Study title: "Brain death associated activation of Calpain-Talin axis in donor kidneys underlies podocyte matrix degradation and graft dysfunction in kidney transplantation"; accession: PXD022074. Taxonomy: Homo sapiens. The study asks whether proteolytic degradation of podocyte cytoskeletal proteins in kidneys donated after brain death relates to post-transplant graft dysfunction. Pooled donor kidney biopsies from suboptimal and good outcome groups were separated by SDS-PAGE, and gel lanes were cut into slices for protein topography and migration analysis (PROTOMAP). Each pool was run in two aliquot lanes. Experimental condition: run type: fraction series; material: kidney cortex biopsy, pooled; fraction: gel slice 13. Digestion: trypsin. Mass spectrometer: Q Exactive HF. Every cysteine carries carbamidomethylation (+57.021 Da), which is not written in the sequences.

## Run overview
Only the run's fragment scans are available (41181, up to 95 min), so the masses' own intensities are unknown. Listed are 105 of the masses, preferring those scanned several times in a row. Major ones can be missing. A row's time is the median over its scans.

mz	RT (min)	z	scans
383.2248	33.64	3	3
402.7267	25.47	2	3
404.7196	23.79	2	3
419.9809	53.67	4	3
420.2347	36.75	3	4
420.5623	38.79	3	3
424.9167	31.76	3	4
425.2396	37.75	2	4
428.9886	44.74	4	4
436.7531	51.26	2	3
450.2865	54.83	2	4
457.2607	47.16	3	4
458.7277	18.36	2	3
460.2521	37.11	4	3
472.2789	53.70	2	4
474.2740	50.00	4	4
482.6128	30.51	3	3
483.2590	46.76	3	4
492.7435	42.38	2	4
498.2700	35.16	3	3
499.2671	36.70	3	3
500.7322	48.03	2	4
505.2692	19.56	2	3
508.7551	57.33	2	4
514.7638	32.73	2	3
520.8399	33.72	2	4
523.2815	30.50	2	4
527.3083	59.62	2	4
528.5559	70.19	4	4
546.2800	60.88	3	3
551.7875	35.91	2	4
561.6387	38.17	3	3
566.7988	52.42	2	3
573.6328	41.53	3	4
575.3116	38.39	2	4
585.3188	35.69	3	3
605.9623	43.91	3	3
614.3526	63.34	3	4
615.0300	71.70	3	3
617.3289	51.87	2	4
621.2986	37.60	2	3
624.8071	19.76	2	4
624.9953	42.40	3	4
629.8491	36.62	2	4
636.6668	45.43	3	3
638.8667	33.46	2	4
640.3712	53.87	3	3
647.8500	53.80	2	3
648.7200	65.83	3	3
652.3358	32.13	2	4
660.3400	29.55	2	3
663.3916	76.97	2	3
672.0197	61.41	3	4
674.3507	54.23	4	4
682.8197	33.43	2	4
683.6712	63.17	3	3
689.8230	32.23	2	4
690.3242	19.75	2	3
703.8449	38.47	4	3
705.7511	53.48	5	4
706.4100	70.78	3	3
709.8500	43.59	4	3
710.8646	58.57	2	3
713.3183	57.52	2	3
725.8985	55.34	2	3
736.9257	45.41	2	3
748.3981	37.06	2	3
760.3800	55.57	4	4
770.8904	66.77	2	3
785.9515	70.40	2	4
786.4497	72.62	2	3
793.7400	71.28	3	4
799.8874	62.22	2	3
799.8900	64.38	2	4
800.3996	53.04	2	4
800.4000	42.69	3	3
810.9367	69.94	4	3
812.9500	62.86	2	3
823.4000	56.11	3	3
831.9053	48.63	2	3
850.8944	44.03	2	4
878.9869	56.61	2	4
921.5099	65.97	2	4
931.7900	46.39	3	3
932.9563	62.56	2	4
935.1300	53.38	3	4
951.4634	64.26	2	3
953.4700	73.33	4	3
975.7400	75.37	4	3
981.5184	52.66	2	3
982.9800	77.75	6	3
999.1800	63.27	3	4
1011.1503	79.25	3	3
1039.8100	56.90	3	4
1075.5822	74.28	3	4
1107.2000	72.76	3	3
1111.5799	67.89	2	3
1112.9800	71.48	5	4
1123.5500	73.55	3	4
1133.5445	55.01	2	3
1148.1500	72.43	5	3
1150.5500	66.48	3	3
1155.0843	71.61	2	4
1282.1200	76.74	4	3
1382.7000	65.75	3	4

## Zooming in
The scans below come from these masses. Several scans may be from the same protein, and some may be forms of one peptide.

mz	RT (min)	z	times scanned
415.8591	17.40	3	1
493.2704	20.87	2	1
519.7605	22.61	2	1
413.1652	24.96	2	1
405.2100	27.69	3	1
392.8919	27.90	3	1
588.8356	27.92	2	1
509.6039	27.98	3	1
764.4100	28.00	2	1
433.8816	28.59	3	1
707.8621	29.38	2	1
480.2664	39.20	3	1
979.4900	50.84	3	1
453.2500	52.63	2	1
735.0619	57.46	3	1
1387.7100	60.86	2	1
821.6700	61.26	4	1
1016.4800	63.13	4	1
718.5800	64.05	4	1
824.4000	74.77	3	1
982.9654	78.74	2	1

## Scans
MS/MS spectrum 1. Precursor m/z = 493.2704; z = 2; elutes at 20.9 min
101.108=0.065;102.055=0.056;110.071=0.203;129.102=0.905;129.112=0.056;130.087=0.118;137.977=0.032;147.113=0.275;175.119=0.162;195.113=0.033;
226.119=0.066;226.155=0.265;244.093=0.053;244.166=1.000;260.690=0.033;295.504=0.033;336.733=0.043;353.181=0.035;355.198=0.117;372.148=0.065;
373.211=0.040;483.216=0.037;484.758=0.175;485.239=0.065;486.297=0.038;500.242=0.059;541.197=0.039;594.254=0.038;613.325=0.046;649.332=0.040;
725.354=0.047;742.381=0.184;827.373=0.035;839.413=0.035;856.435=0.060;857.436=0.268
Peptide matches:
- KDQQLEPK: 0.99
Identified fragments:
mz,ion
147.113,y1
244.166,y2
373.211,y3
486.297,y4
857.436,y7
500.242,b4
613.325,b5
742.381,b6
839.413,b7
129.102,y1-H2O
130.087,y1-NH3
226.155,y2-H2O
355.198,y3-H2O
226.119,b2-H2O
483.216,b4-NH3
725.354,b6-NH3
101.108,a1
484.758,prec-NH3^2
244.093,internal DQ
372.148,internal DQQ
485.239,internal DQQL
102.055,imm(E)

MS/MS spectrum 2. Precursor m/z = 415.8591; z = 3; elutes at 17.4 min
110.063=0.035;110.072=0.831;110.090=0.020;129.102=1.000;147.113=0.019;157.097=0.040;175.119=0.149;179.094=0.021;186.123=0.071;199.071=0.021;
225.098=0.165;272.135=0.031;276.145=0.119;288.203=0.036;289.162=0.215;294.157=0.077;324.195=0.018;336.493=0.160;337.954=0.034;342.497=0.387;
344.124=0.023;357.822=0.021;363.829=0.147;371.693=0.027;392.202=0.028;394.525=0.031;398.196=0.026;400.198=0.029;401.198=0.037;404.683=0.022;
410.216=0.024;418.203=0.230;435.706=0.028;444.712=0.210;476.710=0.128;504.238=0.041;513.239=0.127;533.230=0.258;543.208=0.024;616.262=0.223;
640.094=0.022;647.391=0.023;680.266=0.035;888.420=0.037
Peptide matches:
- GVHSGKM(ox)DENR: 0.99
Identified fragments:
mz,ion
175.119,y1
289.162,y2
418.203,y3
533.230,y4
680.266,y5
404.683,y6^2
476.710,y8^2
363.829,y9^3
157.097,b2
294.157,b3
272.135,y2-NH3
400.198,y3-H2O
888.420,y8-CH4SO
444.712,y8-CH4SO^2
276.145,b3-H2O
129.102,a2
394.525,prec-CH4SO^3
186.123,internal GK
225.098,internal HS
410.216,internal HSGK
110.072,imm(H)

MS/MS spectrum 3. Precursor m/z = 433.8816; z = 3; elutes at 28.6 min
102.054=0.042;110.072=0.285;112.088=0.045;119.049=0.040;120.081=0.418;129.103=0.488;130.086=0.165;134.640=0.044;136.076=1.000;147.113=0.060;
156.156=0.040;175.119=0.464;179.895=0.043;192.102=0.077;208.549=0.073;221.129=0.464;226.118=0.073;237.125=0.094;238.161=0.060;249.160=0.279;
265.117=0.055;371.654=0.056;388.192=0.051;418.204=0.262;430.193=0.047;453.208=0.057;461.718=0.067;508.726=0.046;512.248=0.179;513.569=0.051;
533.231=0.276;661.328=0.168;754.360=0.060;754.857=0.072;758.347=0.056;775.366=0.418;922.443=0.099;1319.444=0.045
Peptide matches:
- IYTFNKDQDR: 0.99
Identified fragments:
mz,ion
175.119,y1
418.204,y3
533.231,y4
661.328,y5
775.366,y6
388.192,y6^2
922.443,y7
461.718,y7^2
512.248,y8^2
758.347,y6-NH3
453.208,y7-NH3^2
249.160,a2
237.125,internal YT-CO
265.117,internal YT
112.088,imm(R-NH3)
120.081,imm(F)
136.076,imm(Y)

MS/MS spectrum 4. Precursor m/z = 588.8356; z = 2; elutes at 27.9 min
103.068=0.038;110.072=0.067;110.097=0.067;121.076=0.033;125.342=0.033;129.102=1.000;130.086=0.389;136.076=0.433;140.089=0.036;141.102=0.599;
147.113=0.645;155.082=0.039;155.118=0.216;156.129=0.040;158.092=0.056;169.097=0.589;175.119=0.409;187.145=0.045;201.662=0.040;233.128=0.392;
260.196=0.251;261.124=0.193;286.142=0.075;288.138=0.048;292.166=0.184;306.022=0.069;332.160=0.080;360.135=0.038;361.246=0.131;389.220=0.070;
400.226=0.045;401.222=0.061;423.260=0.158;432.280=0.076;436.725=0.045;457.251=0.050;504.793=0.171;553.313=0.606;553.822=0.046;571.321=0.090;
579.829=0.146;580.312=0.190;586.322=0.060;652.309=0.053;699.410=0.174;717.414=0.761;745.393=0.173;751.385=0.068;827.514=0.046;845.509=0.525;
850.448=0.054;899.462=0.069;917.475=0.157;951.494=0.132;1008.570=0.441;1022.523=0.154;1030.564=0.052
Peptide matches:
- APYKGEVATLK: 0.99
Identified fragments:
mz,ion
147.113,y1
260.196,y2
361.246,y3
432.280,y4
717.414,y7
845.509,y8
423.260,y8^2
1008.570,y9
504.793,y9^2
553.313,y10^2
169.097,b2
332.160,b3
745.393,b7
917.475,b9
1030.564,b10
129.102,y1-H2O
130.086,y1-NH3
699.410,y7-H2O
827.514,y8-H2O
899.462,b9-H2O
141.102,a2
579.829,prec-H2O^2
580.312,prec-NH3^2
233.128,internal PY-CO
261.124,internal PY
286.142,internal GEV
292.166,internal YK
389.220,internal PYK
136.076,imm(Y)

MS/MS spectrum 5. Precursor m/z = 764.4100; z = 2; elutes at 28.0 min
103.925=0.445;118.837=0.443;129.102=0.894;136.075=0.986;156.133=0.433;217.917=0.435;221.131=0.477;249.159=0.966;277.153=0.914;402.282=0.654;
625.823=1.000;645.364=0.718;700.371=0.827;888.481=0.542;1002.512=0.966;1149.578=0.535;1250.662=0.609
Peptide matches:
- IYTFNKDQDRVK isolated at M+1: 0.90
Identified fragments:
mz,ion
402.282,y3
645.364,y5
888.481,y7
1002.512,y8
1149.578,y9
1250.662,y10
625.823,y10^2
277.153,b2
129.102,y1-H2O
249.159,a2
136.075,imm(Y)

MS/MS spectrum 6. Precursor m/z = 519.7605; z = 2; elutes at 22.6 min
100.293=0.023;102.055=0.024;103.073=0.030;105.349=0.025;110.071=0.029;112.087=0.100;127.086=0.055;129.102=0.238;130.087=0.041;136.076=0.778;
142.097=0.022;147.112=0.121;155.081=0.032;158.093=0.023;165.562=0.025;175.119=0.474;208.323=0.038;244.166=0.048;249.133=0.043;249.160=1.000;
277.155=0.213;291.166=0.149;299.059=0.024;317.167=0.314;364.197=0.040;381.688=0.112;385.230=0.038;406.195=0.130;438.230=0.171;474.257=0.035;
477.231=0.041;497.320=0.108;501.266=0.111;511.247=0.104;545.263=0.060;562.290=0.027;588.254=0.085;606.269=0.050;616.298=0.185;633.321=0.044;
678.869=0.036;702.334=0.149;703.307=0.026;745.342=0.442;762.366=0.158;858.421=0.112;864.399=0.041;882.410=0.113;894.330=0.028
Peptide matches:
- YIEACARR: 0.98
Identified fragments:
mz,ion
175.119,y1
562.290,y4
633.321,y5
317.167,y5^2
762.366,y6
381.688,y6^2
438.230,y7^2
277.155,b2
406.195,b3
477.231,b4
864.399,b7
158.093,y1-NH3
385.230,y3-NH3
545.263,y4-NH3
616.298,y5-NH3
745.342,y6-NH3
858.421,y7-NH3
249.160,a2
511.247,prec-NH3^2
102.055,imm(E)
112.087,imm(R-NH3)
136.076,imm(Y)

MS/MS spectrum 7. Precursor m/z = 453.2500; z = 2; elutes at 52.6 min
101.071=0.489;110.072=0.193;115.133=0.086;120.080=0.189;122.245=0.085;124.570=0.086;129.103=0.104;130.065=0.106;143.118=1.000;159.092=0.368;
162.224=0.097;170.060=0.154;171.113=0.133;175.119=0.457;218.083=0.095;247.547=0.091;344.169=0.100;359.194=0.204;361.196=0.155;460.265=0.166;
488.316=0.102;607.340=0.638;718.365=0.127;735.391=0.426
Peptide matches:
- GLQFVWR: 0.90
Identified fragments:
mz,ion
175.119,y1
361.196,y2
460.265,y3
607.340,y4
735.391,y5
171.113,b2
344.169,y2-NH3
718.365,y5-NH3
143.118,a2
101.071,imm(Q)
120.080,imm(F)
159.092,imm(W)

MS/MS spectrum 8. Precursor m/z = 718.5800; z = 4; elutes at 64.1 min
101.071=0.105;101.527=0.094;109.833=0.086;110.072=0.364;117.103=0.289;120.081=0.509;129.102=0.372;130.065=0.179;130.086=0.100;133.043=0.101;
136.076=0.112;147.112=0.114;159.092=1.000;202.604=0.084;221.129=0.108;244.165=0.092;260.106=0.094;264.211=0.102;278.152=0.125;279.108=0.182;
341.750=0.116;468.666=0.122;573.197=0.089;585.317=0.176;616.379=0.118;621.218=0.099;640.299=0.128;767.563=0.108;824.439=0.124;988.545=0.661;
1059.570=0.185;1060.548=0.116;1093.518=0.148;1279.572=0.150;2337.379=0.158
Peptide matches:
- VCCDYSLHVAVTWWSDQVKEEMK isolated at M+1: 0.60
- something else: 0.40
Identified fragments:
mz,ion
147.112,y1
278.152,y2
1093.518,y9
640.299,y10^2
260.106,b2
129.102,y1-H2O
130.086,y1-NH3
101.071,imm(Q)
110.072,imm(H)
133.043,imm(C(cam))
136.076,imm(Y)
159.092,imm(W)

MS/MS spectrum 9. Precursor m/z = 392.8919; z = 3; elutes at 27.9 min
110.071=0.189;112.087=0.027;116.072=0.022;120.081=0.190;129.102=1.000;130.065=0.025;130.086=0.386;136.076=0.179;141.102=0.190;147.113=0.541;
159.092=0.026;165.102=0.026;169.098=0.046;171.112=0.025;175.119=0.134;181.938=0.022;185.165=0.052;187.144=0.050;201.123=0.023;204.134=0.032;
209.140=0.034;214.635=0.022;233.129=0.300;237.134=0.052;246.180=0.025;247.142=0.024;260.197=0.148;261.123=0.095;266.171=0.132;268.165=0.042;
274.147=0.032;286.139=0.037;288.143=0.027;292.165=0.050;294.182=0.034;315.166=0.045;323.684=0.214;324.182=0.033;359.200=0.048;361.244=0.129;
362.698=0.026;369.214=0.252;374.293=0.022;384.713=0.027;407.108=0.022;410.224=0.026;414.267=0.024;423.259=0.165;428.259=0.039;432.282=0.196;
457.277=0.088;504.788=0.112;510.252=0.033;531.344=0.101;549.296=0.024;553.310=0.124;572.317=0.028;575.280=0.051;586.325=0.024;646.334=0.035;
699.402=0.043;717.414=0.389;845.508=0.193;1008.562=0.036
Same neutral mass as scan 4, in a different charge state and at about the same time. Shared peaks include scan 4's y3, y4, y7, y8, y8^2, y9, y9^2 and y10^2.
Peptide matches:
- APYKGEVATLK: 0.99
Identified fragments:
mz,ion
147.113,y1
260.197,y2
361.244,y3
432.282,y4
531.344,y5
717.414,y7
845.508,y8
423.259,y8^2
1008.562,y9
504.788,y9^2
553.310,y10^2
369.214,y10^3
169.098,b2
129.102,y1-H2O
130.086,y1-NH3
414.267,y4-H2O
699.402,y7-H2O
141.102,a2
171.112,internal VA
233.129,internal PY-CO
261.123,internal PY
286.139,internal GEV
292.165,internal YK
315.166,internal KGE
575.280,internal PYKGE
136.076,imm(Y)

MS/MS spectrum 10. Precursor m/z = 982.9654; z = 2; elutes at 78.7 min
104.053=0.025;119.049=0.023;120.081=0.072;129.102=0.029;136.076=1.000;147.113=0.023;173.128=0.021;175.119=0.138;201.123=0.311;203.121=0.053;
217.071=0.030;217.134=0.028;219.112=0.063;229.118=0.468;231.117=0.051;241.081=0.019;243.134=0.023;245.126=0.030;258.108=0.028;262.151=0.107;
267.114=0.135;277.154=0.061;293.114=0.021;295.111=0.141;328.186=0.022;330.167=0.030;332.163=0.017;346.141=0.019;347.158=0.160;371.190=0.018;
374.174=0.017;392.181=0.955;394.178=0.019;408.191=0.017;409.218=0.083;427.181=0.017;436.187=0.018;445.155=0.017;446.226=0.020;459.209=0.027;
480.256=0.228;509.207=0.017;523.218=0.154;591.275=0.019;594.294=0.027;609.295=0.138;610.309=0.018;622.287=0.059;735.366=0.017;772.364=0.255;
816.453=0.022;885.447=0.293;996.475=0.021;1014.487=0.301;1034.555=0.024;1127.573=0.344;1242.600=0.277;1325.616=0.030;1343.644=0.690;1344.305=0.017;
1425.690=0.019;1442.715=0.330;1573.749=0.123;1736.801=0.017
Peptide matches:
- DLYMVTDLELYEAFSR: 0.99
Identified fragments:
mz,ion
175.119,y1
262.151,y2
409.218,y3
480.256,y4
609.295,y5
772.364,y6
885.447,y7
1014.487,y8
1127.573,y9
1242.600,y10
1343.644,y11
1442.715,y12
1573.749,y13
1736.801,y14
229.118,b2
392.181,b3
523.218,b4
622.287,b5
245.126,y2-NH3
996.475,y8-H2O
1425.690,y12-NH3
374.174,b3-H2O
201.123,a2
594.294,a5
203.121,internal MV-CO
219.112,internal AF
231.117,internal MV
243.134,internal LE
267.114,internal YM-CO
277.154,internal LY
293.114,internal YE
295.111,internal YM
330.167,internal TDL
332.163,internal MVT
394.178,internal YMV
408.191,internal LYM
459.209,internal TDLE
104.053,imm(M)
120.081,imm(F)
136.076,imm(Y)

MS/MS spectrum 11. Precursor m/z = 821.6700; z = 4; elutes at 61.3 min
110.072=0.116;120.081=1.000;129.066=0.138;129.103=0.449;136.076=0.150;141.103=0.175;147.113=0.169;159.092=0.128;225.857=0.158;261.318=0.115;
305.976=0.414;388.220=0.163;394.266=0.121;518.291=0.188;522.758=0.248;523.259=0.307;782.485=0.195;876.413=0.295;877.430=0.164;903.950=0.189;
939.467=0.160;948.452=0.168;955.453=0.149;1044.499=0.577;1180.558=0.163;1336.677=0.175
Peptide matches:
- TYGFHFTTPALVVEKDAVFIPAGWDNEKK isolated at M+3: 0.60
- something else: 0.40
Identified fragments:
mz,ion
147.113,y1
518.291,y4
876.413,y7
1044.499,y9
522.758,y9^2
903.950,b16^2
939.467,b17^2
129.103,y1-H2O
129.066,internal AG
110.072,imm(H)
120.081,imm(F)
136.076,imm(Y)
159.092,imm(W)
523.259,y9^2 13C

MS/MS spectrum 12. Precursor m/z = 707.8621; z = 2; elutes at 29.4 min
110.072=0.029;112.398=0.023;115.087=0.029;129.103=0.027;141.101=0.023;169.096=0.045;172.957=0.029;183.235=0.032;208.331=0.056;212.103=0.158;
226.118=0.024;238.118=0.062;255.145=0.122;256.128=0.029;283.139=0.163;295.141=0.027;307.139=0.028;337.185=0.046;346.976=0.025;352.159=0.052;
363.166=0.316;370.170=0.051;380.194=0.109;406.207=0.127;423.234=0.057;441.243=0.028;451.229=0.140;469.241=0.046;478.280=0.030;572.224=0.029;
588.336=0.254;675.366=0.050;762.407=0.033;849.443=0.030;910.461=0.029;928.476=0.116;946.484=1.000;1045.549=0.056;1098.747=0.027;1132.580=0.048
Peptide matches:
- GGPASVPSSSPGTSVK: 0.99
Identified fragments:
mz,ion
588.336,y6
675.366,y7
762.407,y8
849.443,y9
946.484,y10
1045.549,y11
1132.580,y12
212.103,b3
283.139,b4
370.170,b5
469.241,b6
129.103,y1-H2O
928.476,y10-H2O
352.159,b5-H2O
451.229,b6-H2O
255.145,a4
441.243,a6
141.101,internal PA-CO
169.096,internal PA
226.118,internal GPA
238.118,internal PAS-H2O
256.128,internal PAS

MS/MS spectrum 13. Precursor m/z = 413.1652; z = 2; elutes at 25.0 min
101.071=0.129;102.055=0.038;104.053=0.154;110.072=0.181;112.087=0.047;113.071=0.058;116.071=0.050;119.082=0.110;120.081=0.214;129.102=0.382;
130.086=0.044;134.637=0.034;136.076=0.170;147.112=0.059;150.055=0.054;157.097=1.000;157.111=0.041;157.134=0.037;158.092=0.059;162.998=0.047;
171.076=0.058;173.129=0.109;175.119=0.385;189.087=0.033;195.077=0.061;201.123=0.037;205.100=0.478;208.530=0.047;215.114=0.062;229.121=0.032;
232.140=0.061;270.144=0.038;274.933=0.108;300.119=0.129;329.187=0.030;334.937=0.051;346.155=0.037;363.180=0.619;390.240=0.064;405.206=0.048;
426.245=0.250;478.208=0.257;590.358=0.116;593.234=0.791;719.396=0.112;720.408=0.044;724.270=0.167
Peptide matches:
- TMDDMGR: 0.99
Identified fragments:
mz,ion
175.119,y1
232.140,y2
363.180,y3
478.208,y4
593.234,y5
724.270,y6
158.092,y1-NH3
215.114,y2-NH3
346.155,y3-NH3
205.100,a2
104.053,imm(M)
112.087,imm(R-NH3)

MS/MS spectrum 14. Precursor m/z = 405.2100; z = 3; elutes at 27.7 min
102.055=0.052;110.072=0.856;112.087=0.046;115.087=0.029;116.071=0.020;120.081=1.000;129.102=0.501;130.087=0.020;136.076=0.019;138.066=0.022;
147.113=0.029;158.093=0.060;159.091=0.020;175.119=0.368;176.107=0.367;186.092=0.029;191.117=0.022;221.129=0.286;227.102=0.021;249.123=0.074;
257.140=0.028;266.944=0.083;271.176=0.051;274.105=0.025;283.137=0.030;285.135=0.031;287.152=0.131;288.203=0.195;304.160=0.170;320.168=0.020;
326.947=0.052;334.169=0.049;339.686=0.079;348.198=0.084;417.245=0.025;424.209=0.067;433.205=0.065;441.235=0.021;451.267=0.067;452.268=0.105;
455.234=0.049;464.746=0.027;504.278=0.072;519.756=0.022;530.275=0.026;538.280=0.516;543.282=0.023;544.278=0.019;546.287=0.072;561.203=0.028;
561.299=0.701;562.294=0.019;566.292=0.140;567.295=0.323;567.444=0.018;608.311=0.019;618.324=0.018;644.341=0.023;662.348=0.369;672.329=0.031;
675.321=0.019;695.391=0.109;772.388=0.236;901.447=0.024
Peptide matches:
- HFRPELEER isolated at M+1: 0.90
- KFDLGSYDIR: 0.05
The fragments do not clearly separate these candidates.
Identified fragments (top candidate):
mz,ion
175.119,y1
304.160,y2
433.205,y3
546.287,y4
675.321,y5
772.388,y6
464.746,y7^2
285.135,b2
441.235,b3
538.280,b4
334.169,b5^2
455.234,b7^2
519.756,b8^2
158.093,y1-NH3
424.209,b3-NH3
257.140,a2
227.102,internal PE
530.275,internal FRPE
102.055,imm(E)
110.072,imm(H)
112.087,imm(R-NH3)
120.081,imm(F)

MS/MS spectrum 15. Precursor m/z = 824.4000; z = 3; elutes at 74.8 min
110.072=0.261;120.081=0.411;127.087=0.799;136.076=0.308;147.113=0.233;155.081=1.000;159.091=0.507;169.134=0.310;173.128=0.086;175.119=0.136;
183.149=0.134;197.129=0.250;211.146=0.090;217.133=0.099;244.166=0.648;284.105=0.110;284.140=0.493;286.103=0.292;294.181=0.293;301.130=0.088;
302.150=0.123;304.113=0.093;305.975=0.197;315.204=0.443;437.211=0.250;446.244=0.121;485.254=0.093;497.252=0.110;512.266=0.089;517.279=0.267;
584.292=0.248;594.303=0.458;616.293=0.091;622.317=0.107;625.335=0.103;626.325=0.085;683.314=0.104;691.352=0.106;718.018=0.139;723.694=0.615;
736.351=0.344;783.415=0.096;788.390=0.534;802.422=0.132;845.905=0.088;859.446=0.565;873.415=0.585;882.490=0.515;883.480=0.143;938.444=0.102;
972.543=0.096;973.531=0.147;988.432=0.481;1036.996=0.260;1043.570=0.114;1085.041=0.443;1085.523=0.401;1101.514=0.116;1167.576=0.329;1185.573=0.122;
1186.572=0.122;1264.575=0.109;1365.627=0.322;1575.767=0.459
Peptide matches:
- GPFPPVWN(deam)PITYLDHNNFWR: 0.90
Identified fragments:
mz,ion
175.119,y1
622.317,y4
736.351,y5
873.415,y6
437.211,y6^2
988.432,y7
1101.514,y8
1264.575,y9
1365.627,y10
683.314,y10^2
1575.767,y12
788.390,y12^2
845.905,y13^2
1036.996,y16^2
1085.523,y17^2
155.081,b2
302.150,b3
284.140,b3-H2O
127.087,a2
169.134,internal PV-CO
183.149,internal PI-CO
197.129,internal PV
211.146,internal PI
294.181,internal PPV
110.072,imm(H)
120.081,imm(F)
136.076,imm(Y)
159.091,imm(W)

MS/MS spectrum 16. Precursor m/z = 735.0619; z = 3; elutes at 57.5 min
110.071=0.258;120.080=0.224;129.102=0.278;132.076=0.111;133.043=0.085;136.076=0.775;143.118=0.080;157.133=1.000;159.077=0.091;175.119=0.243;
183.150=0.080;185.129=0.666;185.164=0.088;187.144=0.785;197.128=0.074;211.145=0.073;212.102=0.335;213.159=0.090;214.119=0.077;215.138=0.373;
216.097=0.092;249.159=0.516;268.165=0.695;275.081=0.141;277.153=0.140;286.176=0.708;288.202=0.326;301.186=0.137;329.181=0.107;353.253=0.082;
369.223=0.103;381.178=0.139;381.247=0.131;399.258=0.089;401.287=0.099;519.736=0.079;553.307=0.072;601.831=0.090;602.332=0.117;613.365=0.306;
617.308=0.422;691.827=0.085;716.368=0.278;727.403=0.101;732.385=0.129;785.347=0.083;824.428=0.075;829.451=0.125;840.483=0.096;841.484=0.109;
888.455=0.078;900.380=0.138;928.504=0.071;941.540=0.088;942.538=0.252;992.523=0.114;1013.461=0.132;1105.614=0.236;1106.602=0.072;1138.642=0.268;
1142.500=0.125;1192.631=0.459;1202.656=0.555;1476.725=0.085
Peptide matches:
- AITIASAVNCPLYIVHVM(ox)SK: 0.99
Identified fragments:
mz,ion
381.178,y3
617.308,y5
716.368,y6
829.451,y7
992.523,y8
1105.614,y9
553.307,y9^2
1202.656,y10
601.831,y10^2
1476.725,y12
185.129,b2
286.176,b3
399.258,b4
841.484,b9
129.102,y1-H2O
268.165,b3-H2O
381.247,b4-H2O
157.133,a2
183.150,internal PL-CO
185.164,internal IV-CO
187.144,internal IT-CO
197.128,internal IT-H2O
211.145,internal PL
213.159,internal IV
214.119,internal VN
215.138,internal IT
249.159,internal LY-CO
275.081,internal NC
277.153,internal LY
110.071,imm(H)
133.043,imm(C(cam))
136.076,imm(Y)
602.332,y10^2 13C
Likely interfering peptide: TGGLEIDSDFGGFR [z=2] - b2 159.077, y1 175.119, b3 216.097, b4 329.181, y8 900.380, y9 1013.461

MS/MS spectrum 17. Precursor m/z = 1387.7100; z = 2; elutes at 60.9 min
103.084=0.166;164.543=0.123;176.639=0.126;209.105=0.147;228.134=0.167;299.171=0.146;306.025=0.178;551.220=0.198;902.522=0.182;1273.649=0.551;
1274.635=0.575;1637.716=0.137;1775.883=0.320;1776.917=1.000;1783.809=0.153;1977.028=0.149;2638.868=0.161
Peptide matches:
- INAWNSPTLPIYEPGLKEVVESCR isolated at M+2: 0.55
- something else: 0.45
Identified fragments:
mz,ion
551.220,y4
1273.649,y11
1775.883,y15
228.134,b2
299.171,b3

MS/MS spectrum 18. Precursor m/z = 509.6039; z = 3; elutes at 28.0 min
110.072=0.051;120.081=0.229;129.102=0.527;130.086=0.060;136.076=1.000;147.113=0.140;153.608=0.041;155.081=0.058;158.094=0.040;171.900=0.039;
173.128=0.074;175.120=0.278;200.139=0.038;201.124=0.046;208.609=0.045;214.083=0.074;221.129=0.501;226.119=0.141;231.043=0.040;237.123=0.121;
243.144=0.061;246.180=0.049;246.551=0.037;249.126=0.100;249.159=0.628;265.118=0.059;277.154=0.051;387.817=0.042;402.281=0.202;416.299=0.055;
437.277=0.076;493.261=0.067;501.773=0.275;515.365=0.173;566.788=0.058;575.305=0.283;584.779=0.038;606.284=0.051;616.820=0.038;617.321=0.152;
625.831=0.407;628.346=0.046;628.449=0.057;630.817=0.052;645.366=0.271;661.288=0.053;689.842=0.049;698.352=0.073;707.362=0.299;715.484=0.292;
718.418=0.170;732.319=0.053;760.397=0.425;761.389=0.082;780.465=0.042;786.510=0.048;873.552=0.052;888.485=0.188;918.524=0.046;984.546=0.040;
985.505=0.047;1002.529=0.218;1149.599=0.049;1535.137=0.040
Against scan 3, this peptide measures about 227.17 Da heavier. Moved by the same mass: that scan's y1 to 402.281 (y3 here), y3 to 645.366 (y5 here), y4 to 760.397 (y6 here), y5 to 888.485 (y7 here), y6 to 1002.529 (y8 here).
Peptide matches:
- IYTFNKDQDRVK: 0.99
Identified fragments:
mz,ion
147.113,y1
246.180,y2
402.281,y3
645.366,y5
760.397,y6
888.485,y7
1002.529,y8
501.773,y8^2
1149.599,y9
575.305,y9^2
625.831,y10^2
707.362,y11^2
277.154,b2
129.102,y1-H2O
130.086,y1-NH3
628.346,y5-NH3
985.505,y8-NH3
493.261,y8-NH3^2
566.788,y9-NH3^2
616.820,y10-H2O^2
617.321,y10-NH3^2
698.352,y11-H2O^2
249.159,a2
237.123,internal YT-CO
243.144,internal NK
265.118,internal YT
120.081,imm(F)
136.076,imm(Y)

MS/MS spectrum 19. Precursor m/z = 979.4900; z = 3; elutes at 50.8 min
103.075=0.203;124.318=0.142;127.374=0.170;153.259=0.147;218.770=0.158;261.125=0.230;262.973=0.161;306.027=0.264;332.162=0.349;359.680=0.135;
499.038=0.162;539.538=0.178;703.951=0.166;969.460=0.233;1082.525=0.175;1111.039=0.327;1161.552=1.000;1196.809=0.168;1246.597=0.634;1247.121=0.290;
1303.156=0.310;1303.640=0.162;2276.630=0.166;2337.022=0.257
Peptide matches:
- M(ox)LALGITGPEGHELCRPEAVEAEATLR: 0.90
Identified fragments:
mz,ion
969.460,y17^2
1082.525,y19^2
1111.039,y20^2
1161.552,y21^2
1246.597,y23^2
1303.156,y24^2
261.125,b2
332.162,b3

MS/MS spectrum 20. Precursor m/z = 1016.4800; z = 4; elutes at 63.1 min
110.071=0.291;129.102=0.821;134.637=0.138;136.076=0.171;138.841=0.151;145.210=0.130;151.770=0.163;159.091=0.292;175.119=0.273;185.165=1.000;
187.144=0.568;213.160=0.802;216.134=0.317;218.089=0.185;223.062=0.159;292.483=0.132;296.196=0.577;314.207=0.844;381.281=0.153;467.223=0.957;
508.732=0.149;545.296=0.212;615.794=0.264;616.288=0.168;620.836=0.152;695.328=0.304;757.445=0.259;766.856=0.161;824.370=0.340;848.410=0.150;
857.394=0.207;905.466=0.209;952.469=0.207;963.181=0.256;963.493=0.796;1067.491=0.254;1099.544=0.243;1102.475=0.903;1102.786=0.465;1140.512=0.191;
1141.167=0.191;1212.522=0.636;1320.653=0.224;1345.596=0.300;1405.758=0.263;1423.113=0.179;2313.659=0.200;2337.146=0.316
Peptide matches:
- LVTISKDPYEACDGAHAVVICTEWDMFKELDYER isolated at M+2: 0.90
Identified fragments:
mz,ion
175.119,y1
467.223,y3
695.328,y5
824.370,y6
952.469,y7
1099.544,y8
615.794,y9^2
1345.596,y10
1067.491,y16^2
1140.512,y28^3
213.160,b2
314.207,b3
757.445,b7
296.196,b3-H2O
766.856,b14-NH3^2
185.165,a2
216.134,internal SK
110.071,imm(H)
136.076,imm(Y)
159.091,imm(W)

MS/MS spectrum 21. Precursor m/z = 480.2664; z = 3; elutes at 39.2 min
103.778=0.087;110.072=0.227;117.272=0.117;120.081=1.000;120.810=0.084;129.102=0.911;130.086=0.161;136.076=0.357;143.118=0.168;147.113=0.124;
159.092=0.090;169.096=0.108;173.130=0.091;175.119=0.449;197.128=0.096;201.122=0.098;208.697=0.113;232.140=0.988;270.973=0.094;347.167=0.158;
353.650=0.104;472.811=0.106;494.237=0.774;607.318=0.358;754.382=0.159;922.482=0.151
Peptide matches:
- KM(ox)LKPAFIFDGR: 0.99
Identified fragments:
mz,ion
175.119,y1
232.140,y2
347.167,y3
494.237,y4
607.318,y5
754.382,y6
922.482,y8
169.096,internal PA
120.081,imm(F)

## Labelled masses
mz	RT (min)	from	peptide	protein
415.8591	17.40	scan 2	GVHSGKM(ox)DENR	DPYS
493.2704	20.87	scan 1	KDQQLEPK	SMAP1
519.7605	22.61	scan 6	YIEACARR	UGDH
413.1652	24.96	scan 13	TMDDMGR	MAOB
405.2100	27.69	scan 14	HFRPELEER isolated at M+1	NDUFV1
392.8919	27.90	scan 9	APYKGEVATLK	DPYS
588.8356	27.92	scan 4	APYKGEVATLK	DPYS
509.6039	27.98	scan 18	IYTFNKDQDRVK	UBXN6
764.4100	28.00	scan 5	IYTFNKDQDRVK isolated at M+1	UBXN6
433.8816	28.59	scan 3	IYTFNKDQDR	UBXN6
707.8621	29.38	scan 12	GGPASVPSSSPGTSVK	DYNC1LI2
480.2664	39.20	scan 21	KM(ox)LKPAFIFDGR	UGDH
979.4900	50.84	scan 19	M(ox)LALGITGPEGHELCRPEAVEAEATLR	DPYS
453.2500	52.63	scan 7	GLQFVWR	MAN2B2
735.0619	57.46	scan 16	AITIASAVNCPLYIVHVM(ox)SK	DPYS
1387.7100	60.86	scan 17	INAWNSPTLPIYEPGLKEVVESCR isolated at M+2 (uncertain)	UGDH, if the peptide is right
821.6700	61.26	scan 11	TYGFHFTTPALVVEKDAVFIPAGWDNEKK isolated at M+3 (uncertain)	DYNC1LI2, if the peptide is right
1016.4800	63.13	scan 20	LVTISKDPYEACDGAHAVVICTEWDMFKELDYER isolated at M+2	UGDH
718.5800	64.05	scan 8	VCCDYSLHVAVTWWSDQVKEEMK isolated at M+1 (uncertain)	DPYS, if the peptide is right
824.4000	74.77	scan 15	GPFPPVWN(deam)PITYLDHNNFWR	MAOB
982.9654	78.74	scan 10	DLYMVTDLELYEAFSR	DPYS

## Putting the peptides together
- Scans 2, 4, 9, 10, 16 and 19: 5 peptides of Dihydropyrimidinase (DPYS, Q14117). These scans cover residues 166-181, 206-252, 363-373 and 491-501 of its 519 residues. Scan 8 may belong here too.
- Scans 3, 5 and 18: 2 peptides of UBX domain-containing protein 6 (UBXN6, Q9BZV1). These scans cover residues 161-172 of its 441 residues.
- Scans 6, 20 and 21: 3 peptides of UDP-glucose 6-dehydrogenase (UGDH, O60701). These scans cover residues 108-115, 394-427 and 431-442 of its 494 residues. Scan 17 may belong here too.
- Scans 13 and 15: 2 peptides of Amine oxidase [flavin-containing] B (MAOB, P27338). These scans cover residues 101-127 of its 520 residues.